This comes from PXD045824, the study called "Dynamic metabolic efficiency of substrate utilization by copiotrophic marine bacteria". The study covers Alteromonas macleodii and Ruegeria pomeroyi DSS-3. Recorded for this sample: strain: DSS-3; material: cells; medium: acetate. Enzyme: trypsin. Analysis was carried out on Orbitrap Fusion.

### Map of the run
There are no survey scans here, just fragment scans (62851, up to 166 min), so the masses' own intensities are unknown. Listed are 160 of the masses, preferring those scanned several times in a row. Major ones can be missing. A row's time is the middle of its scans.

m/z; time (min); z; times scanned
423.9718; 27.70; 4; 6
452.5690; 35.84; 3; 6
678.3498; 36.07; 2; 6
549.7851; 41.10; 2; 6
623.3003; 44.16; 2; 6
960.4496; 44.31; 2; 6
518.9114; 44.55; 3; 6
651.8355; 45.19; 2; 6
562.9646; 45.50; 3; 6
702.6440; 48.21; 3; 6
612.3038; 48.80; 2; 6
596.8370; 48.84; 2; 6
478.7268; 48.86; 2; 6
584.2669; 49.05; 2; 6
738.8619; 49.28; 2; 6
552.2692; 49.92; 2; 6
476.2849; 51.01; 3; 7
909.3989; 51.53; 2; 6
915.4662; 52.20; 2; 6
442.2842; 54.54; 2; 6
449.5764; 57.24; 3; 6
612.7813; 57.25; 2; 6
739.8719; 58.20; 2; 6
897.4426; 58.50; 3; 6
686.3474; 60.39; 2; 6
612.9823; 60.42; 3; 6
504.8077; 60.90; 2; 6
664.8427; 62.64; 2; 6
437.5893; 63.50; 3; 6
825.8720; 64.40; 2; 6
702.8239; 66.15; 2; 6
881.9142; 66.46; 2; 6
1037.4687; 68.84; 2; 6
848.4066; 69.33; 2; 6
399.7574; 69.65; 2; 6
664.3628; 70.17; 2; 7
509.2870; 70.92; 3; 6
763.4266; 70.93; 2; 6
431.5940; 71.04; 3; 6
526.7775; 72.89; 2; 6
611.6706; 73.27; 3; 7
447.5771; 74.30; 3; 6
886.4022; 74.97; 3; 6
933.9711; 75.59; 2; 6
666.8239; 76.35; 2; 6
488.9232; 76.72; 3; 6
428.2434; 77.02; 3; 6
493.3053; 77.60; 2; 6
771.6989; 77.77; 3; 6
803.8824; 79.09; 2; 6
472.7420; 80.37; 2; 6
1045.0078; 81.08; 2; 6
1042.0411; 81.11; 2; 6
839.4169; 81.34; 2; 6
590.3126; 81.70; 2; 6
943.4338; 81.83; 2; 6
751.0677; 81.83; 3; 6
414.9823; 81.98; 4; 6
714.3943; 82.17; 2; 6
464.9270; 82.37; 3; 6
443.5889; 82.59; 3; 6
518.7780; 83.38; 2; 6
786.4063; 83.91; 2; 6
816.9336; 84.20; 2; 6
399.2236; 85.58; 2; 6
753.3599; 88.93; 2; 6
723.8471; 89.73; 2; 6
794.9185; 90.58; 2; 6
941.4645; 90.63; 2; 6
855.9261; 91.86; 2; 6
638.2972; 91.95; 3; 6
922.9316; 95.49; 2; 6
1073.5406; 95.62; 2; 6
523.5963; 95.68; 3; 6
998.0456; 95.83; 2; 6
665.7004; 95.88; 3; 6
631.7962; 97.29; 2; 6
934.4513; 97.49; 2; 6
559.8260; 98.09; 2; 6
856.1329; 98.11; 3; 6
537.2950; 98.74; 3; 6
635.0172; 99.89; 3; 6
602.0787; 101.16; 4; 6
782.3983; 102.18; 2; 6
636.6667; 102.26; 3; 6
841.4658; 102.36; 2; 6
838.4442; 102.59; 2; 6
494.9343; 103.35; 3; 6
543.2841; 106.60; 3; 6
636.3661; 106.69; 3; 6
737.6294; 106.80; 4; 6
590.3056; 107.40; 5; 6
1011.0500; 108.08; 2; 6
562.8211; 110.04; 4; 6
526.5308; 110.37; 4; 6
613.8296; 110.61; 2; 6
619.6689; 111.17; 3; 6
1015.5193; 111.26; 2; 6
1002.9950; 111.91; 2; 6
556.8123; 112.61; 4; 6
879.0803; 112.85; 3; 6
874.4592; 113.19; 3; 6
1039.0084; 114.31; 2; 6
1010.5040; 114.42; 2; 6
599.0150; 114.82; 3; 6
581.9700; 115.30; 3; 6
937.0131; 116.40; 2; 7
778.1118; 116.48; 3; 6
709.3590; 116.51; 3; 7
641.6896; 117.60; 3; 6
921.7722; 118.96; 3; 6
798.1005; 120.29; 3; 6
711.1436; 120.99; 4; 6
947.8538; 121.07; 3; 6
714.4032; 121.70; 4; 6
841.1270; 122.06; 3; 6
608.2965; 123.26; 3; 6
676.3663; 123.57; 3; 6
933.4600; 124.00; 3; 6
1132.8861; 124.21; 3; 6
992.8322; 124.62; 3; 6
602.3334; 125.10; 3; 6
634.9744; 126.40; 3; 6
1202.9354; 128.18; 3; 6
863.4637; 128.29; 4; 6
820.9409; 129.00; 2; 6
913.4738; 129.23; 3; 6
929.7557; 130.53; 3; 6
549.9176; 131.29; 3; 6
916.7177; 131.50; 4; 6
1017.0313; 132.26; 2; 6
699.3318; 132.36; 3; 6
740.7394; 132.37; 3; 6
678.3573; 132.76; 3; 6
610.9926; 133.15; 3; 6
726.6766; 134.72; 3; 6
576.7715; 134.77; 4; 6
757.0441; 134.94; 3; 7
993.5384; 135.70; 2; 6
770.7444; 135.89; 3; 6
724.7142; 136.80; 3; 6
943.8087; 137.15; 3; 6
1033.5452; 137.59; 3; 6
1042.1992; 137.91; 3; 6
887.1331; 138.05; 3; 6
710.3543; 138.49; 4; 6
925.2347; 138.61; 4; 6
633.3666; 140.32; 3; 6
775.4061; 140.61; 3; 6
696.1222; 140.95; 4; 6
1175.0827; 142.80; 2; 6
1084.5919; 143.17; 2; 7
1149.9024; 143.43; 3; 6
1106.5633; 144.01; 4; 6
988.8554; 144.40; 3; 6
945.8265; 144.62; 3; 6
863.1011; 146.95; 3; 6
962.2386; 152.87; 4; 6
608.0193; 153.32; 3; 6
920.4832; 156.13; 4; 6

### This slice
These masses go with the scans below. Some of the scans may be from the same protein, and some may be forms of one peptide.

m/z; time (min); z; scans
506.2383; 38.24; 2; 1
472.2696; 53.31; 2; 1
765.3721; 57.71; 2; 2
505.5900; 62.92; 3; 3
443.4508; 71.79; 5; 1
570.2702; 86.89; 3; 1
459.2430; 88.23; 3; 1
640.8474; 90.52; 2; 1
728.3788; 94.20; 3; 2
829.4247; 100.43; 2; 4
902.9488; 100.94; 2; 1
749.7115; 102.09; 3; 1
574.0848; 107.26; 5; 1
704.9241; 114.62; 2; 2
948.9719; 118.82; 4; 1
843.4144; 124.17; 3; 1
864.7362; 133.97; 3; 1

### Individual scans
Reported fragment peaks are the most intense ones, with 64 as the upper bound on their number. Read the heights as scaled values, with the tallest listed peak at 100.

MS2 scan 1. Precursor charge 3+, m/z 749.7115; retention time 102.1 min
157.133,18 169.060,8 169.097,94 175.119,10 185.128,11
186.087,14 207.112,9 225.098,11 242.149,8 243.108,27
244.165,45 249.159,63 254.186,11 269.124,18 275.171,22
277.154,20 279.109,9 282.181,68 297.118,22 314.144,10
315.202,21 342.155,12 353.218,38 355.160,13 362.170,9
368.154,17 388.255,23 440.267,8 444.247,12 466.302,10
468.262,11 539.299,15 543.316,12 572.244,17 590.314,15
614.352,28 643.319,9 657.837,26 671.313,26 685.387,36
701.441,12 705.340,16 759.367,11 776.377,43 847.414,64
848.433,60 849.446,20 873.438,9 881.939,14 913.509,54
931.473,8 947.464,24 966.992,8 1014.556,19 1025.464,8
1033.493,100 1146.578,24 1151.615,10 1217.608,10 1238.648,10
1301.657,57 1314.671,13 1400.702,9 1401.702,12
Peptide call: ANGAAVFVDYSHTPDAVATALR at M+1 (high)
Peak annotations:
157.133,18 [unassigned] 169.060,8 [b2-NH3] 169.097,94 [unassigned] 175.119,10 [y1] 185.128,11 [unassigned]
186.087,14 [b2] 207.112,9 [unassigned] 225.098,11 [b3-H2O] 242.149,8 [unassigned] 243.108,27 [b3]
244.165,45 [unassigned] 249.159,63 [unassigned] 254.186,11 [unassigned] 269.124,18 [unassigned] 275.171,22 [unassigned]
277.154,20 [unassigned] 279.109,9 [unassigned] 282.181,68 [unassigned] 297.118,22 [b4-NH3] 314.144,10 [b4]
315.202,21 [unassigned] 342.155,12 [unassigned] 353.218,38 [unassigned] 355.160,13 [unassigned] 362.170,9 [unassigned]
368.154,17 [b5-NH3] 388.255,23 [unassigned] 440.267,8 [unassigned] 444.247,12 [unassigned] 466.302,10 [unassigned]
468.262,11 [unassigned] 539.299,15 [unassigned] 543.316,12 [unassigned] 572.244,17 [unassigned] 590.314,15 [unassigned]
614.352,28 [unassigned] 643.319,9 [unassigned] 657.837,26 [unassigned] 671.313,26 [unassigned] 685.387,36 [unassigned]
701.441,12 [unassigned] 705.340,16 [unassigned] 759.367,11 [unassigned] 776.377,43 [unassigned] 847.414,64 [unassigned]
848.433,60 [unassigned] 849.446,20 [unassigned] 873.438,9 [unassigned] 881.939,14 [y16²⁺] 913.509,54 [y9]
931.473,8 [y17²⁺] 947.464,24 [unassigned] 966.992,8 [y18²⁺] 1014.556,19 [y10] 1025.464,8 [unassigned]
1033.493,100 [unassigned] 1146.578,24 [unassigned] 1151.615,10 [y11] 1217.608,10 [unassigned] 1238.648,10 [y12]
1301.657,57 [unassigned] 1314.671,13 [unassigned] 1400.702,9 [unassigned] 1401.702,12 [y13]

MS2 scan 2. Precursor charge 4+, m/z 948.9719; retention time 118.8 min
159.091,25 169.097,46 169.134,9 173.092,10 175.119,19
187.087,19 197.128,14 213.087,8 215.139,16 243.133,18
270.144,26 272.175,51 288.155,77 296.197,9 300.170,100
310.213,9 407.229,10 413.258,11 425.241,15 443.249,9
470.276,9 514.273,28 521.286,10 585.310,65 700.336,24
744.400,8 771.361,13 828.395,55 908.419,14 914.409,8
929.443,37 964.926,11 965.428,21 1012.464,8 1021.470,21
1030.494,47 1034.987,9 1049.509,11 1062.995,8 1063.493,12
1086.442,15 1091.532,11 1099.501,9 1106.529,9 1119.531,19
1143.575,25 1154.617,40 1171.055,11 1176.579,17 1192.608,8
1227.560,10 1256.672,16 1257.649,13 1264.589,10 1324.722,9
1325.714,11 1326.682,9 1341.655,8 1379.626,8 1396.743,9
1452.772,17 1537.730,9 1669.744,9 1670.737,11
Peptide call: LWLGPDDGFLPHGLAGGAHDADQPVLLTTGADAPNGAR (fairly high)
Peak annotations:
159.091,25 [imm W] 169.097,46 [int AP] 169.134,9 [int PV-CO] 173.092,10 [unassigned] 175.119,19 [y1]
187.087,19 [unassigned] 197.128,14 [int PV] 213.087,8 [int PD] 215.139,16 [int LT] 243.133,18 [unassigned]
270.144,26 [unassigned] 272.175,51 [a2] 288.155,77 [unassigned] 296.197,9 [unassigned] 300.170,100 [b2]
310.213,9 [int PVL] 407.229,10 [unassigned] 413.258,11 [b3] 425.241,15 [unassigned] 443.249,9 [unassigned]
470.276,9 [b4] 514.273,28 [y5] 521.286,10 [unassigned] 585.310,65 [y6] 700.336,24 [y7]
744.400,8 [unassigned] 771.361,13 [unassigned] 828.395,55 [y9] 908.419,14 [unassigned] 914.409,8 [unassigned]
929.443,37 [y10] 964.926,11 [unassigned] 965.428,21 [unassigned] 1012.464,8 [unassigned] 1021.470,21 [unassigned]
1030.494,47 [y11] 1034.987,9 [unassigned] 1049.509,11 [b21²⁺] 1062.995,8 [unassigned] 1063.493,12 [unassigned]
1086.442,15 [unassigned] 1091.532,11 [unassigned] 1099.501,9 [unassigned] 1106.529,9 [unassigned] 1119.531,19 [unassigned]
1143.575,25 [y12] 1154.617,40 [unassigned] 1171.055,11 [b23²⁺] 1176.579,17 [unassigned] 1192.608,8 [unassigned]
1227.560,10 [unassigned] 1256.672,16 [unassigned] 1257.649,13 [unassigned] 1264.589,10 [unassigned] 1324.722,9 [unassigned]
1325.714,11 [unassigned] 1326.682,9 [unassigned] 1341.655,8 [unassigned] 1379.626,8 [unassigned] 1396.743,9 [unassigned]
1452.772,17 [y15] 1537.730,9 [unassigned] 1669.744,9 [unassigned] 1670.737,11 [unassigned]

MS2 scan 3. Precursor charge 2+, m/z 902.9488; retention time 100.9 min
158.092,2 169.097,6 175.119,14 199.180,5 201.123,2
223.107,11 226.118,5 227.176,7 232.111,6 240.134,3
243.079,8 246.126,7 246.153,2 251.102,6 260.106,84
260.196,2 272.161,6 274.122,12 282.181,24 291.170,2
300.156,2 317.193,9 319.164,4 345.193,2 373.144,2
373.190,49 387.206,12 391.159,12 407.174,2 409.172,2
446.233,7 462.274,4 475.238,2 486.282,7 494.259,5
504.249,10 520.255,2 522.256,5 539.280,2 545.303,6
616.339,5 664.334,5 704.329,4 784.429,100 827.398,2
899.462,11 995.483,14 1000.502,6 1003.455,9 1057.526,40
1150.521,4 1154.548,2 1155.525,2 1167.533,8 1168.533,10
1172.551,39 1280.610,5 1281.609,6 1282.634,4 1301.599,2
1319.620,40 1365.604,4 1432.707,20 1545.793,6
Peptide call: VC[+57.0215]ILFDGTDPAAVEAAR (high)
Peak annotations:
158.092,2 [y1-NH3] 169.097,6 [int PA] 175.119,14 [y1] 199.180,5 [int IL-CO] 201.123,2 [unassigned]
223.107,11 [unassigned] 226.118,5 [unassigned] 227.176,7 [int IL] 232.111,6 [a2] 240.134,3 [int PAA]
243.079,8 [unassigned] 246.126,7 [int C[+57.0215]I-CO] 246.153,2 [y2] 251.102,6 [unassigned] 260.106,84 [b2]
260.196,2 [unassigned] 272.161,6 [unassigned] 274.122,12 [int C[+57.0215]I] 282.181,24 [unassigned] 291.170,2 [unassigned]
300.156,2 [int AVE] 317.193,9 [y3] 319.164,4 [unassigned] 345.193,2 [a3] 373.144,2 [unassigned]
373.190,49 [b3] 387.206,12 [int C[+57.0215]IL] 391.159,12 [unassigned] 407.174,2 [unassigned] 409.172,2 [unassigned]
446.233,7 [y4] 462.274,4 [unassigned] 475.238,2 [unassigned] 486.282,7 [unassigned] 494.259,5 [unassigned]
504.249,10 [unassigned] 520.255,2 [y11-H2O²⁺] 522.256,5 [unassigned] 539.280,2 [int PAAVEA] 545.303,6 [y5]
616.339,5 [y6] 664.334,5 [unassigned] 704.329,4 [unassigned] 784.429,100 [y8] 827.398,2 [unassigned]
899.462,11 [y9] 995.483,14 [unassigned] 1000.502,6 [y10] 1003.455,9 [b9-H2O] 1057.526,40 [y11]
1150.521,4 [unassigned] 1154.548,2 [y12-H2O] 1155.525,2 [y12-NH3] 1167.533,8 [unassigned] 1168.533,10 [unassigned]
1172.551,39 [y12] 1280.610,5 [unassigned] 1281.609,6 [unassigned] 1282.634,4 [unassigned] 1301.599,2 [y13-H2O]
1319.620,40 [y13] 1365.604,4 [unassigned] 1432.707,20 [y14] 1545.793,6 [y15]
Another precursor seems to contribute: SYTGLIGDPAYSDAMIK [z=2] - 251.102: b2 | 260.196: y2 | 409.172: b4 | 462.274: y4 | 522.256: b5 | 664.334: y6 | 827.398: y7 | 995.483: y9 | 1167.533: y11 | 1280.610: y12

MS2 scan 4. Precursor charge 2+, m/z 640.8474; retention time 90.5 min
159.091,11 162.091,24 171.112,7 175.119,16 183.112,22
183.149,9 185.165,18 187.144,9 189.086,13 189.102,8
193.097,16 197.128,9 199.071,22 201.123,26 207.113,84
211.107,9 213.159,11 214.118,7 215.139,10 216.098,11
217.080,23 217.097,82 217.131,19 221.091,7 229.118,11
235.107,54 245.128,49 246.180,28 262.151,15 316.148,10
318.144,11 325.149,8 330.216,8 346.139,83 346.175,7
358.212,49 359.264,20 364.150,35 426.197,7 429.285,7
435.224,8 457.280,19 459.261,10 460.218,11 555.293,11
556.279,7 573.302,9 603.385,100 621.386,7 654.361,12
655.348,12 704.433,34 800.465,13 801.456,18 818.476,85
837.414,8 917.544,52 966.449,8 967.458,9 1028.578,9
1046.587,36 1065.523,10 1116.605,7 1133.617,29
Peptide call: FSEVNTPFIVK (high)
Peak annotations:
159.091,11 [unassigned] 162.091,24 [unassigned] 171.112,7 [unassigned] 175.119,16 [unassigned] 183.112,22 [unassigned]
183.149,9 [unassigned] 185.165,18 [int IV-CO] 187.144,9 [unassigned] 189.086,13 [int SE-CO] 189.102,8 [unassigned]
193.097,16 [unassigned] 197.128,9 [unassigned] 199.071,22 [int SE-H2O] 201.123,26 [int EV-CO] 207.113,84 [a2]
211.107,9 [int EV-H2O] 213.159,11 [int IV] 214.118,7 [int VN] 215.139,10 [unassigned] 216.098,11 [int NT]
217.080,23 [int SE] 217.097,82 [b2-H2O] 217.131,19 [int PF-CO] 221.091,7 [unassigned] 229.118,11 [int EV]
235.107,54 [b2] 245.128,49 [int PF] 246.180,28 [y2] 262.151,15 [unassigned] 316.148,10 [int SEV]
318.144,11 [unassigned] 325.149,8 [unassigned] 330.216,8 [unassigned] 346.139,83 [b3-H2O] 346.175,7 [int TPF]
358.212,49 [int PFI] 359.264,20 [y3] 364.150,35 [b3] 426.197,7 [unassigned] 429.285,7 [unassigned]
435.224,8 [unassigned] 457.280,19 [int PFIV] 459.261,10 [int TPFI] 460.218,11 [int NTPF] 555.293,11 [unassigned]
556.279,7 [unassigned] 573.302,9 [unassigned] 603.385,100 [y5] 621.386,7 [unassigned] 654.361,12 [unassigned]
655.348,12 [unassigned] 704.433,34 [y6] 800.465,13 [y7-H2O] 801.456,18 [y7-NH3] 818.476,85 [y7]
837.414,8 [unassigned] 917.544,52 [y8] 966.449,8 [unassigned] 967.458,9 [unassigned] 1028.578,9 [y9-H2O]
1046.587,36 [y9] 1065.523,10 [unassigned] 1116.605,7 [unassigned] 1133.617,29 [y10]

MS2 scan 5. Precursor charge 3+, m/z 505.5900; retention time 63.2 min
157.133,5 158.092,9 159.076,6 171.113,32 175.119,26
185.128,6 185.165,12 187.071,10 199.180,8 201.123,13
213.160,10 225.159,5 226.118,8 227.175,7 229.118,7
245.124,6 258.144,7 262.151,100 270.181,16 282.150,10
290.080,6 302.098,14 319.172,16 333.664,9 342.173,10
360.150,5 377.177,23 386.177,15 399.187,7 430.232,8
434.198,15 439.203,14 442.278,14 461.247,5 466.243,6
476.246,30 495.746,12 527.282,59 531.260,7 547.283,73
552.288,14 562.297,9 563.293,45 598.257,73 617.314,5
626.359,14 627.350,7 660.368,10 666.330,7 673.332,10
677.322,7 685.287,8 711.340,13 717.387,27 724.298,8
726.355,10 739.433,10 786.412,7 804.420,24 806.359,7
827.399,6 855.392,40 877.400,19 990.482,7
Peptide call: GGRDPDISGLAVDSR (high)
Peak annotations:
157.133,5 [int LA-CO] 158.092,9 [y1-NH3] 159.076,6 [unassigned] 171.113,32 [int GL] 175.119,26 [y1]
185.128,6 [int LA] 185.165,12 [unassigned] 187.071,10 [unassigned] 199.180,8 [unassigned] 201.123,13 [int IS]
213.160,10 [unassigned] 225.159,5 [unassigned] 226.118,8 [unassigned] 227.175,7 [unassigned] 229.118,7 [int DI]
245.124,6 [y2-NH3] 258.144,7 [int ISG] 262.151,100 [y2] 270.181,16 [unassigned] 282.150,10 [unassigned]
290.080,6 [unassigned] 302.098,14 [unassigned] 319.172,16 [unassigned] 333.664,9 [unassigned] 342.173,10 [unassigned]
360.150,5 [y3-NH3] 377.177,23 [y3] 386.177,15 [b4] 399.187,7 [unassigned] 430.232,8 [unassigned]
434.198,15 [unassigned] 439.203,14 [unassigned] 442.278,14 [unassigned] 461.247,5 [unassigned] 466.243,6 [unassigned]
476.246,30 [y4] 495.746,12 [unassigned] 527.282,59 [unassigned] 531.260,7 [unassigned] 547.283,73 [y5]
552.288,14 [unassigned] 562.297,9 [unassigned] 563.293,45 [unassigned] 598.257,73 [b6] 617.314,5 [unassigned]
626.359,14 [unassigned] 627.350,7 [unassigned] 660.368,10 [y6] 666.330,7 [unassigned] 673.332,10 [unassigned]
677.322,7 [unassigned] 685.287,8 [unassigned] 711.340,13 [b7] 717.387,27 [y7] 724.298,8 [unassigned]
726.355,10 [unassigned] 739.433,10 [unassigned] 786.412,7 [y8-H2O] 804.420,24 [y8] 806.359,7 [unassigned]
827.399,6 [a9] 855.392,40 [b9] 877.400,19 [unassigned] 990.482,7 [unassigned]

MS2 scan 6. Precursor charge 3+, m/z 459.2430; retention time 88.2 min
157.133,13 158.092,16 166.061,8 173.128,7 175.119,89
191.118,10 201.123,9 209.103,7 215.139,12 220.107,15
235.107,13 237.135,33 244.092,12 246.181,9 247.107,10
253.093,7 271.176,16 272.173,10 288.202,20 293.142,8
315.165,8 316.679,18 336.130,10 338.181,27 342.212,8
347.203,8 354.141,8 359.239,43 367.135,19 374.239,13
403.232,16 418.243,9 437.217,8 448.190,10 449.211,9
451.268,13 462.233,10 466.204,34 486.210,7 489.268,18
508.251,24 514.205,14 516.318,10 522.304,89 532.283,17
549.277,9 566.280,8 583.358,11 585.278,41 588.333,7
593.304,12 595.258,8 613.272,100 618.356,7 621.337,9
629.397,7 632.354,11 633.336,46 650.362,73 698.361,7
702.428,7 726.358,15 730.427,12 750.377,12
Peptide call: VHGGDFIQYALR (high)
Peak annotations:
157.133,13 [unassigned] 158.092,16 [y1-NH3] 166.061,8 [unassigned] 173.128,7 [unassigned] 175.119,89 [y1]
191.118,10 [unassigned] 201.123,9 [unassigned] 209.103,7 [unassigned] 215.139,12 [unassigned] 220.107,15 [unassigned]
235.107,13 [int YA] 237.135,33 [b2] 244.092,12 [unassigned] 246.181,9 [unassigned] 247.107,10 [unassigned]
253.093,7 [unassigned] 271.176,16 [y2-NH3] 272.173,10 [unassigned] 288.202,20 [y2] 293.142,8 [unassigned]
315.165,8 [unassigned] 316.679,18 [unassigned] 336.130,10 [unassigned] 338.181,27 [unassigned] 342.212,8 [y3-NH3]
347.203,8 [unassigned] 354.141,8 [unassigned] 359.239,43 [y3] 367.135,19 [int HGGD] 374.239,13 [unassigned]
403.232,16 [unassigned] 418.243,9 [unassigned] 437.217,8 [unassigned] 448.190,10 [b5-H2O] 449.211,9 [unassigned]
451.268,13 [unassigned] 462.233,10 [unassigned] 466.204,34 [b5] 486.210,7 [unassigned] 489.268,18 [unassigned]
508.251,24 [unassigned] 514.205,14 [unassigned] 516.318,10 [unassigned] 522.304,89 [y4] 532.283,17 [unassigned]
549.277,9 [unassigned] 566.280,8 [unassigned] 583.358,11 [unassigned] 585.278,41 [a6] 588.333,7 [unassigned]
593.304,12 [unassigned] 595.258,8 [b6-H2O] 613.272,100 [b6] 618.356,7 [unassigned] 621.337,9 [unassigned]
629.397,7 [unassigned] 632.354,11 [unassigned] 633.336,46 [y5-NH3] 650.362,73 [y5] 698.361,7 [a7]
702.428,7 [unassigned] 726.358,15 [b7] 730.427,12 [unassigned] 750.377,12 [unassigned]
Another precursor seems to contribute: LRELAFLNSGVR [z=3] - 418.243: y4 | 532.283: y5 | 583.358: b5 | 730.427: b6

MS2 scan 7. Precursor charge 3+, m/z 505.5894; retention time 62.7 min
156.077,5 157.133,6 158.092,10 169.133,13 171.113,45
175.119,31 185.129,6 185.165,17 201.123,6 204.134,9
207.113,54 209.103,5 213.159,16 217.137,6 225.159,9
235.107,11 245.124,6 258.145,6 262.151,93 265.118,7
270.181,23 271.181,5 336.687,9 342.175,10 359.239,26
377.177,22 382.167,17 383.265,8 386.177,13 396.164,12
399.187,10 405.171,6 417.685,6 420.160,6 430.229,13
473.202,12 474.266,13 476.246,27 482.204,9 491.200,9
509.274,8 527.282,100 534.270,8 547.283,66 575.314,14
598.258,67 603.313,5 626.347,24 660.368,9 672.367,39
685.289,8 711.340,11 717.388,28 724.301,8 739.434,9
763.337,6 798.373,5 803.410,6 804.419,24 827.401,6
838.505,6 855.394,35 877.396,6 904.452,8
Same precursor as scan 5. Recurring here: that scan's y1, y2, y3, y4, y5, y6, y7 and y8.
Peptide call: GGRDPDISGLAVDSR (high)
Peak annotations:
156.077,5 [unassigned] 157.133,6 [unassigned] 158.092,10 [y1-NH3] 169.133,13 [unassigned] 171.113,45 [unassigned]
175.119,31 [y1] 185.129,6 [unassigned] 185.165,17 [unassigned] 201.123,6 [unassigned] 204.134,9 [unassigned]
207.113,54 [unassigned] 209.103,5 [unassigned] 213.159,16 [unassigned] 217.137,6 [unassigned] 225.159,9 [unassigned]
235.107,11 [unassigned] 245.124,6 [y2-NH3] 258.145,6 [int ISG] 262.151,93 [y2] 265.118,7 [unassigned]
270.181,23 [unassigned] 271.181,5 [unassigned] 336.687,9 [unassigned] 342.175,10 [unassigned] 359.239,26 [unassigned]
377.177,22 [y3] 382.167,17 [unassigned] 383.265,8 [unassigned] 386.177,13 [b4] 396.164,12 [unassigned]
399.187,10 [unassigned] 405.171,6 [unassigned] 417.685,6 [unassigned] 420.160,6 [unassigned] 430.229,13 [unassigned]
473.202,12 [unassigned] 474.266,13 [unassigned] 476.246,27 [y4] 482.204,9 [unassigned] 491.200,9 [unassigned]
509.274,8 [unassigned] 527.282,100 [unassigned] 534.270,8 [unassigned] 547.283,66 [y5] 575.314,14 [unassigned]
598.258,67 [b6] 603.313,5 [unassigned] 626.347,24 [unassigned] 660.368,9 [y6] 672.367,39 [unassigned]
685.289,8 [unassigned] 711.340,11 [b7] 717.388,28 [y7] 724.301,8 [unassigned] 739.434,9 [unassigned]
763.337,6 [unassigned] 798.373,5 [b8] 803.410,6 [unassigned] 804.419,24 [y8] 827.401,6 [a9]
838.505,6 [unassigned] 855.394,35 [b9] 877.396,6 [unassigned] 904.452,8 [unassigned]
Another precursor seems to contribute: AYEGGGHAYHATMPTDALR [z=4] - 235.107: b2 | 359.239: y3 | 474.266: y4 | 575.314: y5 | 672.367: y6 | 803.410: y7 | 904.452: y8

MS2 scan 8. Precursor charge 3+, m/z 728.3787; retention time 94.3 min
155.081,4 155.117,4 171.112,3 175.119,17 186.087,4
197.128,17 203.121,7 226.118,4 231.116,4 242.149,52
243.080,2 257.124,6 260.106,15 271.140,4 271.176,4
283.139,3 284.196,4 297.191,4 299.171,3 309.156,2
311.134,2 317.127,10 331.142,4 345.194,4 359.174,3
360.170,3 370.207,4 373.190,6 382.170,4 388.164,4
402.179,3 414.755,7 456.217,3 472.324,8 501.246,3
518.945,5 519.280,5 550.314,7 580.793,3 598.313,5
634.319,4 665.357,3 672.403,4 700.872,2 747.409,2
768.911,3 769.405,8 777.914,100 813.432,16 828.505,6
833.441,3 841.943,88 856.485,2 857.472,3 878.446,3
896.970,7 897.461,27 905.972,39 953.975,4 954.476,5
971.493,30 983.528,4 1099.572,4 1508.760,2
Peptide call: AAVMQGAPGATEVGDRAEAILR (high)
Peak annotations:
155.081,4 [int PG] 155.117,4 [unassigned] 171.112,3 [int AV] 175.119,17 [y1] 186.087,4 [int QG]
197.128,17 [unassigned] 203.121,7 [int VM-CO] 226.118,4 [int GAP] 231.116,4 [int VM] 242.149,52 [b3]
243.080,2 [unassigned] 257.124,6 [int QGA] 260.106,15 [int MQ] 271.140,4 [unassigned] 271.176,4 [y2-NH3]
283.139,3 [int GAPG] 284.196,4 [unassigned] 297.191,4 [unassigned] 299.171,3 [unassigned] 309.156,2 [unassigned]
311.134,2 [unassigned] 317.127,10 [int MQG] 331.142,4 [unassigned] 345.194,4 [a4] 359.174,3 [int VMQ]
360.170,3 [unassigned] 370.207,4 [unassigned] 373.190,6 [b4] 382.170,4 [unassigned] 388.164,4 [int MQGA]
402.179,3 [unassigned] 414.755,7 [y7²⁺] 456.217,3 [unassigned] 472.324,8 [y4] 501.246,3 [b5]
518.945,5 [unassigned] 519.280,5 [unassigned] 550.314,7 [y10²⁺] 580.793,3 [unassigned] 598.313,5 [unassigned]
634.319,4 [unassigned] 665.357,3 [y12²⁺] 672.403,4 [y6] 700.872,2 [y13²⁺] 747.409,2 [unassigned]
768.911,3 [y15-H2O²⁺] 769.405,8 [y15-NH3²⁺] 777.914,100 [y15²⁺] 813.432,16 [y16²⁺] 828.505,6 [y7]
833.441,3 [unassigned] 841.943,88 [y17²⁺] 856.485,2 [unassigned] 857.472,3 [unassigned] 878.446,3 [unassigned]
896.970,7 [y18-H2O²⁺] 897.461,27 [y18-NH3²⁺] 905.972,39 [y18²⁺] 953.975,4 [unassigned] 954.476,5 [unassigned]
971.493,30 [y19²⁺] 983.528,4 [y9-NH3] 1099.572,4 [unassigned] 1508.760,2 [unassigned]

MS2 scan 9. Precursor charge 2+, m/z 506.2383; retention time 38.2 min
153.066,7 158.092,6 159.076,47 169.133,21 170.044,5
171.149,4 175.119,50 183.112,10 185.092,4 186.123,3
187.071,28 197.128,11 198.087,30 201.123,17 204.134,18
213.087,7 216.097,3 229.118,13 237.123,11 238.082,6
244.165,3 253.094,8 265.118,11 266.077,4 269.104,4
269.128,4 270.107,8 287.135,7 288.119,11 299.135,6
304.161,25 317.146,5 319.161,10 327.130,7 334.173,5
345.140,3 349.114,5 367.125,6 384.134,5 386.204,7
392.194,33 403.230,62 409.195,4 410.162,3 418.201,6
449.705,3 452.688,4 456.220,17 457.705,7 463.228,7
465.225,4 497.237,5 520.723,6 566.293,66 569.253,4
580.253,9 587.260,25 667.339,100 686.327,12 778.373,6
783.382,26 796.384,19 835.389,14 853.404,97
Peptide call: GTGETYVER (high)
Peak annotations:
153.066,7 [unassigned] 158.092,6 [y1-NH3] 159.076,47 [b2] 169.133,21 [unassigned] 170.044,5 [unassigned]
171.149,4 [unassigned] 175.119,50 [y1] 183.112,10 [unassigned] 185.092,4 [unassigned] 186.123,3 [unassigned]
187.071,28 [int GE] 197.128,11 [unassigned] 198.087,30 [b3-H2O] 201.123,17 [int VE-CO] 204.134,18 [unassigned]
213.087,7 [unassigned] 216.097,3 [b3] 229.118,13 [int VE] 237.123,11 [int TY-CO] 238.082,6 [unassigned]
244.165,3 [unassigned] 253.094,8 [unassigned] 265.118,11 [int TY] 266.077,4 [unassigned] 269.104,4 [unassigned]
269.128,4 [unassigned] 270.107,8 [int TGE-H2O] 287.135,7 [y2-NH3] 288.119,11 [int TGE] 299.135,6 [unassigned]
304.161,25 [y2] 317.146,5 [a4] 319.161,10 [unassigned] 327.130,7 [b4-H2O] 334.173,5 [y5²⁺]
345.140,3 [b4] 349.114,5 [unassigned] 367.125,6 [unassigned] 384.134,5 [unassigned] 386.204,7 [y3-NH3]
392.194,33 [unassigned] 403.230,62 [y3] 409.195,4 [unassigned] 410.162,3 [unassigned] 418.201,6 [y7-H2O²⁺]
449.705,3 [unassigned] 452.688,4 [unassigned] 456.220,17 [unassigned] 457.705,7 [unassigned] 463.228,7 [unassigned]
465.225,4 [unassigned] 497.237,5 [parent-H2O²⁺] 520.723,6 [unassigned] 566.293,66 [y4] 569.253,4 [unassigned]
580.253,9 [unassigned] 587.260,25 [unassigned] 667.339,100 [y5] 686.327,12 [unassigned] 778.373,6 [y6-H2O]
783.382,26 [unassigned] 796.384,19 [y6] 835.389,14 [y7-H2O] 853.404,97 [y7]

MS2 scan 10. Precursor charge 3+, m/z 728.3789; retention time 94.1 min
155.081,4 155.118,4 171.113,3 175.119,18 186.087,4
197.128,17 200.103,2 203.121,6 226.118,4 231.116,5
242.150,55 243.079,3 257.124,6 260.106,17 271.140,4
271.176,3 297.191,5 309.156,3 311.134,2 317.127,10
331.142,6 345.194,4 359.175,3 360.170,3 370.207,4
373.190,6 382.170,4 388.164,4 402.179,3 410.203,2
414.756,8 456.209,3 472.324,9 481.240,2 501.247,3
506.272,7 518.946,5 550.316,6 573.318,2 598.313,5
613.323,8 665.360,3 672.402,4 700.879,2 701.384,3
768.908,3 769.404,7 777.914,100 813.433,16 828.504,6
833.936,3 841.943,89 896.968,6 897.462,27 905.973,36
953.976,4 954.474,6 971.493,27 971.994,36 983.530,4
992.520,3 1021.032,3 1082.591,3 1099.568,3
The same precursor as scan 8 and at about the same time. Recurring here: scan 8's y10²⁺, y12²⁺, y13²⁺, y15²⁺, y16²⁺, y17²⁺, y18²⁺ and y19²⁺.
Peptide call: AAVMQGAPGATEVGDRAEAILR (high)
Peak annotations:
155.081,4 [int PG] 155.118,4 [unassigned] 171.113,3 [int AV] 175.119,18 [y1] 186.087,4 [int QG]
197.128,17 [unassigned] 200.103,2 [unassigned] 203.121,6 [int VM-CO] 226.118,4 [int GAP] 231.116,5 [int VM]
242.150,55 [b3] 243.079,3 [unassigned] 257.124,6 [int QGA] 260.106,17 [int MQ] 271.140,4 [unassigned]
271.176,3 [y2-NH3] 297.191,5 [unassigned] 309.156,3 [unassigned] 311.134,2 [unassigned] 317.127,10 [int MQG]
331.142,6 [unassigned] 345.194,4 [a4] 359.175,3 [int VMQ] 360.170,3 [unassigned] 370.207,4 [unassigned]
373.190,6 [b4] 382.170,4 [unassigned] 388.164,4 [int MQGA] 402.179,3 [unassigned] 410.203,2 [unassigned]
414.756,8 [y7²⁺] 456.209,3 [int PGATE] 472.324,9 [y4] 481.240,2 [unassigned] 501.247,3 [b5]
506.272,7 [unassigned] 518.946,5 [unassigned] 550.316,6 [y10²⁺] 573.318,2 [unassigned] 598.313,5 [unassigned]
613.323,8 [unassigned] 665.360,3 [y12²⁺] 672.402,4 [y6] 700.879,2 [y13²⁺] 701.384,3 [y13²⁺ iso1]
768.908,3 [y15-H2O²⁺] 769.404,7 [y15-NH3²⁺] 777.914,100 [y15²⁺] 813.433,16 [y16²⁺] 828.504,6 [y7]
833.936,3 [unassigned] 841.943,89 [y17²⁺] 896.968,6 [y18-H2O²⁺] 897.462,27 [y18-NH3²⁺] 905.973,36 [y18²⁺]
953.976,4 [unassigned] 954.474,6 [unassigned] 971.493,27 [y19²⁺] 971.994,36 [y19²⁺ iso1] 983.530,4 [y9-NH3]
992.520,3 [unassigned] 1021.032,3 [y20²⁺] 1082.591,3 [y10-NH3] 1099.568,3 [unassigned]

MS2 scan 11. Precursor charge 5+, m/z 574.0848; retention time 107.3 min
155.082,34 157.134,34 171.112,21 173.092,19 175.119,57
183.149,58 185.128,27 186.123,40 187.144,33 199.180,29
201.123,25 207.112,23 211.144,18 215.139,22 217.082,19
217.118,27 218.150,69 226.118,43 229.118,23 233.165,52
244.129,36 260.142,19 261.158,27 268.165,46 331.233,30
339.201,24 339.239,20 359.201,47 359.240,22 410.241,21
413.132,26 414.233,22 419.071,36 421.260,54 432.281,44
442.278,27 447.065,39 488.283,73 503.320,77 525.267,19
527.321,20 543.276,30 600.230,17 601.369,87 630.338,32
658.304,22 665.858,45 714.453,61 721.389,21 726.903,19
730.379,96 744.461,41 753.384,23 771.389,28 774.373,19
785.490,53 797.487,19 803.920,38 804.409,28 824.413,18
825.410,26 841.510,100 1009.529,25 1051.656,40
Peptide call: unknown
Several fragments fit a peptide of similar m/z: GKPPSQETIAIIEALR [z=3] - 175.119: y1 | 186.123: b2 | 359.240: y3 | 488.283: y4 | 601.369: y5 | 714.453: y6 | 785.490: y7 | 825.410: b8 | 1009.529: b10

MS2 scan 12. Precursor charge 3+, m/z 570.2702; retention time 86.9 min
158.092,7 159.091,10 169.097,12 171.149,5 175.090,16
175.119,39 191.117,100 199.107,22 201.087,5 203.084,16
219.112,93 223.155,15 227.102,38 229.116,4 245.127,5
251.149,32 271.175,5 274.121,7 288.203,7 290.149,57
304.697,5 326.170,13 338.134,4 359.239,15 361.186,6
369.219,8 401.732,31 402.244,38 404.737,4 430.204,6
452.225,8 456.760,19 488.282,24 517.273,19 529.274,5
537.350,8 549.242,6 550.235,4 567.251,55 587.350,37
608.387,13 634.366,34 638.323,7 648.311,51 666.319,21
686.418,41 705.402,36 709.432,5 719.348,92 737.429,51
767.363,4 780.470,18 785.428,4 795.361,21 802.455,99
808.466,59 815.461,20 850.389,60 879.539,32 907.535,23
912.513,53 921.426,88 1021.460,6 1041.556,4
Peptide call: no confident match
Several fragments fit a peptide of similar m/z: HLSNDVEPEVVEALR [z=3] - 175.119: y1 | 251.149: b2 | 288.203: y2 | 359.239: y3 | 452.225: b4 | 488.282: y4 | 567.251: b5 | 587.350: y5 | 666.319: b6 | 686.418: y6 | 795.361: b7 | 815.461: y7 | 912.513: y8 | 1021.460: b9 | 1041.556: y9

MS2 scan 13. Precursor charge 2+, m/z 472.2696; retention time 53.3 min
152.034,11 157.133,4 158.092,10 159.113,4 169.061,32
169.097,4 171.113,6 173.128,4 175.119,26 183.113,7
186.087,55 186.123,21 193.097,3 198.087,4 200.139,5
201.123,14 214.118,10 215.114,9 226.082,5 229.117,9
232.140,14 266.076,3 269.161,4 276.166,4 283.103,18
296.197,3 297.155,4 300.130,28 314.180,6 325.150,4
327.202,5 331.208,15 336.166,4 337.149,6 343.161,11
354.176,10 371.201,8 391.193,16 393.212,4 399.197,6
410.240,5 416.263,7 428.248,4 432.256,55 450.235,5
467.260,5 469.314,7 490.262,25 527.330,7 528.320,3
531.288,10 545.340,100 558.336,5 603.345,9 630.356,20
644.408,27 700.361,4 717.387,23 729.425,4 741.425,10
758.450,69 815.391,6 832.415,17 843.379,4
Peptide call: GQNVLTVGR (high)
Peak annotations:
152.034,11 [unassigned] 157.133,4 [unassigned] 158.092,10 [a2] 159.113,4 [unassigned] 169.061,32 [b2-NH3]
169.097,4 [unassigned] 171.113,6 [unassigned] 173.128,4 [int TV-CO] 175.119,26 [y1] 183.113,7 [int TV-H2O]
186.087,55 [b2] 186.123,21 [int NV-CO] 193.097,3 [unassigned] 198.087,4 [unassigned] 200.139,5 [unassigned]
201.123,14 [int TV] 214.118,10 [int NV] 215.114,9 [y2-NH3] 226.082,5 [unassigned] 229.117,9 [unassigned]
232.140,14 [y2] 266.076,3 [unassigned] 269.161,4 [unassigned] 276.166,4 [unassigned] 283.103,18 [b3-NH3]
296.197,3 [unassigned] 297.155,4 [unassigned] 300.130,28 [b3] 314.180,6 [y3-NH3] 325.150,4 [unassigned]
327.202,5 [int NVL] 331.208,15 [y3] 336.166,4 [unassigned] 337.149,6 [unassigned] 343.161,11 [unassigned]
354.176,10 [unassigned] 371.201,8 [a4] 391.193,16 [unassigned] 393.212,4 [unassigned] 399.197,6 [b4]
410.240,5 [unassigned] 416.263,7 [unassigned] 428.248,4 [int NVLT] 432.256,55 [y4] 450.235,5 [unassigned]
467.260,5 [unassigned] 469.314,7 [unassigned] 490.262,25 [unassigned] 527.330,7 [y5-H2O] 528.320,3 [unassigned]
531.288,10 [unassigned] 545.340,100 [y5] 558.336,5 [unassigned] 603.345,9 [unassigned] 630.356,20 [unassigned]
644.408,27 [y6] 700.361,4 [unassigned] 717.387,23 [unassigned] 729.425,4 [unassigned] 741.425,10 [y7-NH3]
758.450,69 [y7] 815.391,6 [unassigned] 832.415,17 [unassigned] 843.379,4 [unassigned]

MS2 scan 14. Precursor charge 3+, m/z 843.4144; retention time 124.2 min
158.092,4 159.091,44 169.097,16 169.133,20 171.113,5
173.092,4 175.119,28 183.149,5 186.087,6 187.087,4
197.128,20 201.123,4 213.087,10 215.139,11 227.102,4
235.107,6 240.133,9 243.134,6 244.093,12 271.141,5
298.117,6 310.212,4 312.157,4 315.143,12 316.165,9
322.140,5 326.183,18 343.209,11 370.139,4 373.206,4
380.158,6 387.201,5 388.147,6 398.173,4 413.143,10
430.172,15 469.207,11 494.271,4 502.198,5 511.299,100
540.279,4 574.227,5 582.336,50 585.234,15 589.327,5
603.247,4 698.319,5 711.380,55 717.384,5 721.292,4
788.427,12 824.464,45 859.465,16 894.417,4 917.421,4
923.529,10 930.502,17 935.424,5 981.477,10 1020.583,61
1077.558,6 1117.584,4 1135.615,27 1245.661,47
Peptide call: ANSDWFTGTVWQDPVIEAPAPAR (high)
Peak annotations:
158.092,4 [a2] 159.091,44 [imm W] 169.097,16 [int AP] 169.133,20 [int PV-CO] 171.113,5 [unassigned]
173.092,4 [unassigned] 175.119,28 [y1] 183.149,5 [unassigned] 186.087,6 [b2] 187.087,4 [unassigned]
197.128,20 [int PV] 201.123,4 [int TV] 213.087,10 [int DP] 215.139,11 [int IE-CO] 227.102,4 [unassigned]
235.107,6 [unassigned] 240.133,9 [int APA] 243.134,6 [int IE] 244.093,12 [int QD] 271.141,5 [unassigned]
298.117,6 [unassigned] 310.212,4 [int PVI] 312.157,4 [int DPV] 315.143,12 [int WQ] 316.165,9 [unassigned]
322.140,5 [unassigned] 326.183,18 [y3-NH3] 343.209,11 [y3] 370.139,4 [b4-H2O] 373.206,4 [unassigned]
380.158,6 [unassigned] 387.201,5 [int TVW] 388.147,6 [b4] 398.173,4 [unassigned] 413.143,10 [unassigned]
430.172,15 [int WQD] 469.207,11 [unassigned] 494.271,4 [y5-NH3] 502.198,5 [unassigned] 511.299,100 [y5]
540.279,4 [unassigned] 574.227,5 [b5] 582.336,50 [y6] 585.234,15 [unassigned] 589.327,5 [unassigned]
603.247,4 [unassigned] 698.319,5 [unassigned] 711.380,55 [y7] 717.384,5 [unassigned] 721.292,4 [b6]
788.427,12 [unassigned] 824.464,45 [y8] 859.465,16 [unassigned] 894.417,4 [unassigned] 917.421,4 [unassigned]
923.529,10 [y9] 930.502,17 [unassigned] 935.424,5 [unassigned] 981.477,10 [unassigned] 1020.583,61 [y10]
1077.558,6 [unassigned] 1117.584,4 [unassigned] 1135.615,27 [y11] 1245.661,47 [y12-H2O]

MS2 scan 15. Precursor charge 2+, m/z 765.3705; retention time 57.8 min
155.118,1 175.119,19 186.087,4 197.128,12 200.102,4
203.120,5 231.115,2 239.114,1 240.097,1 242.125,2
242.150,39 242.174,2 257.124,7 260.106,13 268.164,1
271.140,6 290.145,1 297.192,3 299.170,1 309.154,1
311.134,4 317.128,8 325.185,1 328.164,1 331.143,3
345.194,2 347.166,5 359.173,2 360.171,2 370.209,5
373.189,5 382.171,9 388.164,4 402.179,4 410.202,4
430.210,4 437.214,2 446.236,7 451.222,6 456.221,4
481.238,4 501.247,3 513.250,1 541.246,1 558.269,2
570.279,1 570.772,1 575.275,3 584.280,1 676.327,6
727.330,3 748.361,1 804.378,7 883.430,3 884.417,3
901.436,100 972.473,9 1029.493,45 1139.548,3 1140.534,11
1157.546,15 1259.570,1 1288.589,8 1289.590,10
Against scan 8, this peptide measures about 653.39 Da lighter. Shared peaks include that scan's b3, b4, b5 and y1. Moved by the same mass, divided by the ion's charge: scan 8's y15²⁺ to 451.222 (y9²⁺ here).
Peptide call: AAVMQGAPGATEVGDR (high)
Peak annotations:
155.118,1 [unassigned] 175.119,19 [y1] 186.087,4 [int QG] 197.128,12 [unassigned] 200.102,4 [unassigned]
203.120,5 [int VM-CO] 231.115,2 [int VM] 239.114,1 [unassigned] 240.097,1 [unassigned] 242.125,2 [unassigned]
242.150,39 [b3] 242.174,2 [unassigned] 257.124,7 [int QGA] 260.106,13 [int MQ] 268.164,1 [unassigned]
271.140,6 [unassigned] 290.145,1 [y2] 297.192,3 [unassigned] 299.170,1 [unassigned] 309.154,1 [unassigned]
311.134,4 [unassigned] 317.128,8 [int MQG] 325.185,1 [unassigned] 328.164,1 [unassigned] 331.143,3 [unassigned]
345.194,2 [a4] 347.166,5 [y3] 359.173,2 [int VMQ] 360.171,2 [unassigned] 370.209,5 [unassigned]
373.189,5 [b4] 382.171,9 [unassigned] 388.164,4 [int MQGA] 402.179,4 [unassigned] 410.202,4 [unassigned]
430.210,4 [int AVMQ] 437.214,2 [unassigned] 446.236,7 [y4] 451.222,6 [y9²⁺] 456.221,4 [unassigned]
481.238,4 [unassigned] 501.247,3 [b5] 513.250,1 [unassigned] 541.246,1 [b6-NH3] 558.269,2 [b6]
570.279,1 [y12-H2O²⁺] 570.772,1 [y12-NH3²⁺] 575.275,3 [y5] 584.280,1 [unassigned] 676.327,6 [y6]
727.330,3 [unassigned] 748.361,1 [unassigned] 804.378,7 [y8] 883.430,3 [y9-H2O] 884.417,3 [y9-NH3]
901.436,100 [y9] 972.473,9 [y10] 1029.493,45 [y11] 1139.548,3 [y12-H2O] 1140.534,11 [y12-NH3]
1157.546,15 [y12] 1259.570,1 [unassigned] 1288.589,8 [y13] 1289.590,10 [y13 iso1]

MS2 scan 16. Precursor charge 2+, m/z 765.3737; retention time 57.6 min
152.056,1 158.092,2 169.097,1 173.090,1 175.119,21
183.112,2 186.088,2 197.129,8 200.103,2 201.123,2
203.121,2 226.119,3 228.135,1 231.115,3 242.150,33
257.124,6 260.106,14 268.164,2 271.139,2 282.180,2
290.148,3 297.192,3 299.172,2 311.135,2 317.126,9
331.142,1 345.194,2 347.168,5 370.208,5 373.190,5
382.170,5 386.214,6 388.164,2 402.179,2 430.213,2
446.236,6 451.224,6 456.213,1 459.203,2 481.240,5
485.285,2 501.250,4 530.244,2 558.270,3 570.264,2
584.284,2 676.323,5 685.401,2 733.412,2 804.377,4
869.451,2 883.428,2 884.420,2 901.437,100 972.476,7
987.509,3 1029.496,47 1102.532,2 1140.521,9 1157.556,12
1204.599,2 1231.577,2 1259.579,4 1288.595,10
Same precursor as scan 15 and at about the same time. Shared peaks include that scan's y6, y8, y9, y9²⁺, y10, y11, y12 and y13.
Peptide call: AAVMQGAPGATEVGDR (high)
Peak annotations:
152.056,1 [unassigned] 158.092,2 [y1-NH3] 169.097,1 [int AP] 173.090,1 [int AT] 175.119,21 [y1]
183.112,2 [unassigned] 186.088,2 [int QG] 197.129,8 [unassigned] 200.103,2 [unassigned] 201.123,2 [unassigned]
203.121,2 [int VM-CO] 226.119,3 [int GAP] 228.135,1 [unassigned] 231.115,3 [int VM] 242.150,33 [b3]
257.124,6 [int QGA] 260.106,14 [int MQ] 268.164,2 [unassigned] 271.139,2 [unassigned] 282.180,2 [unassigned]
290.148,3 [y2] 297.192,3 [unassigned] 299.172,2 [unassigned] 311.135,2 [unassigned] 317.126,9 [int MQG]
331.142,1 [unassigned] 345.194,2 [a4] 347.168,5 [y3] 370.208,5 [unassigned] 373.190,5 [b4]
382.170,5 [unassigned] 386.214,6 [unassigned] 388.164,2 [int MQGA] 402.179,2 [unassigned] 430.213,2 [int AVMQ]
446.236,6 [y4] 451.224,6 [y9²⁺] 456.213,1 [unassigned] 459.203,2 [unassigned] 481.240,5 [unassigned]
485.285,2 [unassigned] 501.250,4 [b5] 530.244,2 [unassigned] 558.270,3 [b6] 570.264,2 [unassigned]
584.284,2 [unassigned] 676.323,5 [y6] 685.401,2 [unassigned] 733.412,2 [unassigned] 804.377,4 [y8]
869.451,2 [unassigned] 883.428,2 [y9-H2O] 884.420,2 [unassigned] 901.437,100 [y9] 972.476,7 [y10]
987.509,3 [unassigned] 1029.496,47 [y11] 1102.532,2 [unassigned] 1140.521,9 [y12-NH3] 1157.556,12 [y12]
1204.599,2 [unassigned] 1231.577,2 [unassigned] 1259.579,4 [unassigned] 1288.595,10 [y13]

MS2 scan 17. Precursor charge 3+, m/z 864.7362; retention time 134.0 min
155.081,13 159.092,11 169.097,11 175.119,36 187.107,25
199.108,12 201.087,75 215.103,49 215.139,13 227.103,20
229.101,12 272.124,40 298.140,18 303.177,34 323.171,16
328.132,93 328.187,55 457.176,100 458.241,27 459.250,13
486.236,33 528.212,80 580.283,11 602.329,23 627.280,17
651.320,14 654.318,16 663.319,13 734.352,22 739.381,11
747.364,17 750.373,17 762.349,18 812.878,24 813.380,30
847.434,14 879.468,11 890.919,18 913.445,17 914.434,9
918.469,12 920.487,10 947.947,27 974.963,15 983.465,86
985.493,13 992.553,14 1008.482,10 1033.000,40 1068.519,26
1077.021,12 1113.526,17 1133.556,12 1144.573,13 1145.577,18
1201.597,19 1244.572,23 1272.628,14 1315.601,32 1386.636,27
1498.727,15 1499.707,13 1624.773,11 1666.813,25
Peptide call: C[+39.9949]LAEAVANGVTHAAMEASSHGLEQR (medium)
Peak annotations:
155.081,13 [unassigned] 159.092,11 [unassigned] 169.097,11 [unassigned] 175.119,36 [y1] 187.107,25 [unassigned]
199.108,12 [unassigned] 201.087,75 [int AE] 215.103,49 [unassigned] 215.139,13 [unassigned] 227.103,20 [unassigned]
229.101,12 [a2] 272.124,40 [int AEA] 298.140,18 [unassigned] 303.177,34 [y2] 323.171,16 [unassigned]
328.132,93 [b3] 328.187,55 [unassigned] 457.176,100 [b4] 458.241,27 [unassigned] 459.250,13 [unassigned]
486.236,33 [unassigned] 528.212,80 [b5] 580.283,11 [unassigned] 602.329,23 [y5] 627.280,17 [b6]
651.320,14 [unassigned] 654.318,16 [unassigned] 663.319,13 [unassigned] 734.352,22 [unassigned] 739.381,11 [y6]
747.364,17 [unassigned] 750.373,17 [unassigned] 762.349,18 [y14²⁺] 812.878,24 [y15²⁺] 813.380,30 [y15²⁺ iso1]
847.434,14 [unassigned] 879.468,11 [unassigned] 890.919,18 [y17²⁺] 913.445,17 [y8] 914.434,9 [unassigned]
918.469,12 [unassigned] 920.487,10 [unassigned] 947.947,27 [y18²⁺] 974.963,15 [y19-NH3²⁺] 983.465,86 [y19²⁺]
985.493,13 [unassigned] 992.553,14 [unassigned] 1008.482,10 [unassigned] 1033.000,40 [y20²⁺] 1068.519,26 [y21²⁺]
1077.021,12 [unassigned] 1113.526,17 [y10] 1133.556,12 [unassigned] 1144.573,13 [unassigned] 1145.577,18 [unassigned]
1201.597,19 [unassigned] 1244.572,23 [y11] 1272.628,14 [unassigned] 1315.601,32 [y12] 1386.636,27 [y13]
1498.727,15 [unassigned] 1499.707,13 [unassigned] 1624.773,11 [y15] 1666.813,25 [unassigned]

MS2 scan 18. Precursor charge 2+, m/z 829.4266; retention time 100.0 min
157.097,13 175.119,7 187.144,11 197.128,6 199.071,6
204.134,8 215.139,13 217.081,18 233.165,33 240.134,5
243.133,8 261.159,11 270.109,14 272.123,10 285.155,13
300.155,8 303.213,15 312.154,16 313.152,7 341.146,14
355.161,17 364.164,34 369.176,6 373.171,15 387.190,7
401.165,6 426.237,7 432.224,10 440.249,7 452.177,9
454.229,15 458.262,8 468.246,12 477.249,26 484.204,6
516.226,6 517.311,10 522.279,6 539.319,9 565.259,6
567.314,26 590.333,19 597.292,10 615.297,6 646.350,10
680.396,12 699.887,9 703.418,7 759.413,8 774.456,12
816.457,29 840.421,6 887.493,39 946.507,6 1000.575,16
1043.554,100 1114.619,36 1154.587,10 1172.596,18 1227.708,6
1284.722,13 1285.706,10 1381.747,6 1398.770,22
Peptide call: GVDTLEPGDALLIC[+57.0215]GK (high)
Peak annotations:
157.097,13 [b2] 175.119,7 [unassigned] 187.144,11 [unassigned] 197.128,6 [unassigned] 199.071,6 [unassigned]
204.134,8 [y2] 215.139,13 [unassigned] 217.081,18 [unassigned] 233.165,33 [unassigned] 240.134,5 [unassigned]
243.133,8 [unassigned] 261.159,11 [unassigned] 270.109,14 [int PGD] 272.123,10 [b3] 285.155,13 [unassigned]
300.155,8 [int DAL] 303.213,15 [unassigned] 312.154,16 [unassigned] 313.152,7 [unassigned] 341.146,14 [int PGDA]
355.161,17 [b4-H2O] 364.164,34 [y3] 369.176,6 [unassigned] 373.171,15 [b4] 387.190,7 [unassigned]
401.165,6 [unassigned] 426.237,7 [unassigned] 432.224,10 [unassigned] 440.249,7 [unassigned] 452.177,9 [unassigned]
454.229,15 [int PGDAL] 458.262,8 [unassigned] 468.246,12 [b5-H2O] 477.249,26 [y4] 484.204,6 [unassigned]
516.226,6 [unassigned] 517.311,10 [unassigned] 522.279,6 [y10²⁺] 539.319,9 [unassigned] 565.259,6 [unassigned]
567.314,26 [int PGDALL] 590.333,19 [y5] 597.292,10 [b6-H2O] 615.297,6 [b6] 646.350,10 [unassigned]
680.396,12 [unassigned] 699.887,9 [unassigned] 703.418,7 [y6] 759.413,8 [unassigned] 774.456,12 [y7]
816.457,29 [unassigned] 840.421,6 [unassigned] 887.493,39 [unassigned] 946.507,6 [y9] 1000.575,16 [unassigned]
1043.554,100 [y10] 1114.619,36 [unassigned] 1154.587,10 [y11-H2O] 1172.596,18 [y11] 1227.708,6 [unassigned]
1284.722,13 [unassigned] 1285.706,10 [unassigned] 1381.747,6 [unassigned] 1398.770,22 [unassigned]
Another precursor seems to contribute: FINGLNLAGIEVDRK [z=2] - 261.159: b2 | 303.213: y2 | 432.224: b4 | 517.311: y4 | 646.350: y5 | 816.457: y7 | 887.493: y8 | 1000.575: y9 | 1114.619: y10 | 1227.708: y11 | 1284.722: y12 | 1398.770: y13

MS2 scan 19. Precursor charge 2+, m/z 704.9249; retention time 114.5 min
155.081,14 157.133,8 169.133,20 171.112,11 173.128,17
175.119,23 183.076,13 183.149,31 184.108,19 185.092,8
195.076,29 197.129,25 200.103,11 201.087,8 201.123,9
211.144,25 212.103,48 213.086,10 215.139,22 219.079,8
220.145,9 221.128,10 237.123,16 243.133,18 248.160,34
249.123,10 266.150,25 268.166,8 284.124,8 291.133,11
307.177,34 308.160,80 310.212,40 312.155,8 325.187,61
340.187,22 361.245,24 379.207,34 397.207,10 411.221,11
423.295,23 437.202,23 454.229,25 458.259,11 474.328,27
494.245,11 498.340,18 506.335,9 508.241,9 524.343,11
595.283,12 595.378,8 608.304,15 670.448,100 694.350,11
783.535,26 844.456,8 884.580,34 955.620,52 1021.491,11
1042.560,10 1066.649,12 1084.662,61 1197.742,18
Peptide call: NPLEATLPVLLTK (high)
Peak annotations:
155.081,14 [unassigned] 157.133,8 [unassigned] 169.133,20 [int PV-CO] 171.112,11 [unassigned] 173.128,17 [unassigned]
175.119,23 [unassigned] 183.076,13 [int EA-H2O] 183.149,31 [int PL-CO] 184.108,19 [a2] 185.092,8 [unassigned]
195.076,29 [b2-NH3] 197.129,25 [int PV] 200.103,11 [unassigned] 201.087,8 [int EA] 201.123,9 [unassigned]
211.144,25 [int PL] 212.103,48 [b2] 213.086,10 [unassigned] 215.139,22 [int TL] 219.079,8 [unassigned]
220.145,9 [unassigned] 221.128,10 [unassigned] 237.123,16 [unassigned] 243.133,18 [int LE] 248.160,34 [y2]
249.123,10 [unassigned] 266.150,25 [unassigned] 268.166,8 [unassigned] 284.124,8 [unassigned] 291.133,11 [unassigned]
307.177,34 [b3-H2O] 308.160,80 [b3-NH3] 310.212,40 [int LPV] 312.155,8 [unassigned] 325.187,61 [b3]
340.187,22 [int PLE] 361.245,24 [y3] 379.207,34 [unassigned] 397.207,10 [unassigned] 411.221,11 [int PLEA]
423.295,23 [int LPVL] 437.202,23 [b4-NH3] 454.229,25 [b4] 458.259,11 [unassigned] 474.328,27 [y4]
494.245,11 [unassigned] 498.340,18 [unassigned] 506.335,9 [unassigned] 508.241,9 [b5-NH3] 524.343,11 [int PVLLT]
595.283,12 [unassigned] 595.378,8 [unassigned] 608.304,15 [b6-H2O] 670.448,100 [y6] 694.350,11 [unassigned]
783.535,26 [y7] 844.456,8 [unassigned] 884.580,34 [y8] 955.620,52 [y9] 1021.491,11 [unassigned]
1042.560,10 [unassigned] 1066.649,12 [y10-H2O] 1084.662,61 [y10] 1197.742,18 [y11]

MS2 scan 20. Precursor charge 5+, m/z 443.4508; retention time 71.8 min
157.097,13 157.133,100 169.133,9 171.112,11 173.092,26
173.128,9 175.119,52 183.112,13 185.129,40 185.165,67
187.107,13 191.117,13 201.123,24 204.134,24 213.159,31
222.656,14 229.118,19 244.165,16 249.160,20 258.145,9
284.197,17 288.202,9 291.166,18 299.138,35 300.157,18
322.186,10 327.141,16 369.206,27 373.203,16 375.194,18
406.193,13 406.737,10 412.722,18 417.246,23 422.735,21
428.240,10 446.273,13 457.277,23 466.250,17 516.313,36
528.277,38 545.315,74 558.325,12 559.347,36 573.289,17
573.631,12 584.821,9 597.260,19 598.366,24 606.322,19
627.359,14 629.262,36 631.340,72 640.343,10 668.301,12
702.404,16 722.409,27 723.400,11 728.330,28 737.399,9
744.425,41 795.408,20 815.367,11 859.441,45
Peptide call: LVAIVGAGGDRDPYKRPLMGK (fairly high)
Peak annotations:
157.097,13 [unassigned] 157.133,100 [unassigned] 169.133,9 [unassigned] 171.112,11 [unassigned] 173.092,26 [unassigned]
173.128,9 [unassigned] 175.119,52 [unassigned] 183.112,13 [unassigned] 185.129,40 [unassigned] 185.165,67 [a2]
187.107,13 [y2-NH3] 191.117,13 [unassigned] 201.123,24 [unassigned] 204.134,24 [y2] 213.159,31 [b2]
222.656,14 [unassigned] 229.118,19 [unassigned] 244.165,16 [unassigned] 249.160,20 [unassigned] 258.145,9 [unassigned]
284.197,17 [b3] 288.202,9 [unassigned] 291.166,18 [unassigned] 299.138,35 [unassigned] 300.157,18 [unassigned]
322.186,10 [unassigned] 327.141,16 [unassigned] 369.206,27 [unassigned] 373.203,16 [unassigned] 375.194,18 [unassigned]
406.193,13 [unassigned] 406.737,10 [y7-NH3²⁺] 412.722,18 [unassigned] 417.246,23 [unassigned] 422.735,21 [unassigned]
428.240,10 [unassigned] 446.273,13 [unassigned] 457.277,23 [unassigned] 466.250,17 [unassigned] 516.313,36 [unassigned]
528.277,38 [y5-NH3] 545.315,74 [y5] 558.325,12 [unassigned] 559.347,36 [unassigned] 573.289,17 [y16³⁺]
573.631,12 [unassigned] 584.821,9 [unassigned] 597.260,19 [unassigned] 598.366,24 [unassigned] 606.322,19 [y17³⁺]
627.359,14 [unassigned] 629.262,36 [unassigned] 631.340,72 [unassigned] 640.343,10 [unassigned] 668.301,12 [unassigned]
702.404,16 [unassigned] 722.409,27 [unassigned] 723.400,11 [unassigned] 728.330,28 [unassigned] 737.399,9 [unassigned]
744.425,41 [unassigned] 795.408,20 [y14²⁺] 815.367,11 [unassigned] 859.441,45 [y16²⁺]
Another precursor seems to contribute: AALDVLER [z=2] - 175.119: y1 | 417.246: y3 | 516.313: y4 | 631.340: y5 | 744.425: y6

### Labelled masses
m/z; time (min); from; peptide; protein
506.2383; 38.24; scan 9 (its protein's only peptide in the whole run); GTGETYVER; Uncharacterized protein (Q5LT34) (rests on one peptide)
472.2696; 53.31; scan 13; GQNVLTVGR; murE
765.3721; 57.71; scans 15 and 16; AAVMQGAPGATEVGDR; murE
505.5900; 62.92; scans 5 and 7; GGRDPDISGLAVDSR; murE
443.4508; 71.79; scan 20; LVAIVGAGGDRDPYKRPLMGK; murE
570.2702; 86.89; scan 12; no label; -
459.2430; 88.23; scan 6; VHGGDFIQYALR; murE
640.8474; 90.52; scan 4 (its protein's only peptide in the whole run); FSEVNTPFIVK; Uncharacterized protein (A0A850LML1) (rests on one peptide)
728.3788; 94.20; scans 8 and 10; AAVMQGAPGATEVGDRAEAILR; murE
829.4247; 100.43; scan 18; GVDTLEPGDALLIC[+57.0215]GK; murE
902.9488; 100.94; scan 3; VC[+57.0215]ILFDGTDPAAVEAAR; DNA polymerase III, chi subunit, putative (Q5LQN6)
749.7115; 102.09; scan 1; ANGAAVFVDYSHTPDAVATALR at M+1; murE
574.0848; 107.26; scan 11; no label; -
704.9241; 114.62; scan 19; NPLEATLPVLLTK; DNA polymerase III, chi subunit, putative (Q5LQN6)
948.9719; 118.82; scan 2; LWLGPDDGFLPHGLAGGAHDADQPVLLTTGADAPNGAR; DNA polymerase III, chi subunit, putative (Q5LQN6)
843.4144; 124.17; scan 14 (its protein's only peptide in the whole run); ANSDWFTGTVWQDPVIEAPAPAR; Cupin type-2 domain-containing protein (Q5LMP5) (rests on one peptide)
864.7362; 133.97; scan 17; C[+39.9949]LAEAVANGVTHAAMEASSHGLEQR (uncertain); murE, if the peptide is right

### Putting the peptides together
- Scans 1, 5, 6, 7, 8, 10, 13, 15, 16, 18 and 20: 8 peptides of UDP-N-acetylmuramoyl-L-alanyl-D-glutamate--2,6-diaminopimelate ligase (murE, Q5LU76). These scans cover residues 17-31, 47-58, 257-265, 346-367, 377-397 and 423-460 of its 493 residues. Scan 17 may belong here too.
- Scans 2, 3 and 19: 3 peptides of DNA polymerase III, chi subunit, putative (SPO2452, Q5LQN6). These scans cover residues 12-24, 49-86 and 107-123 of its 154 residues.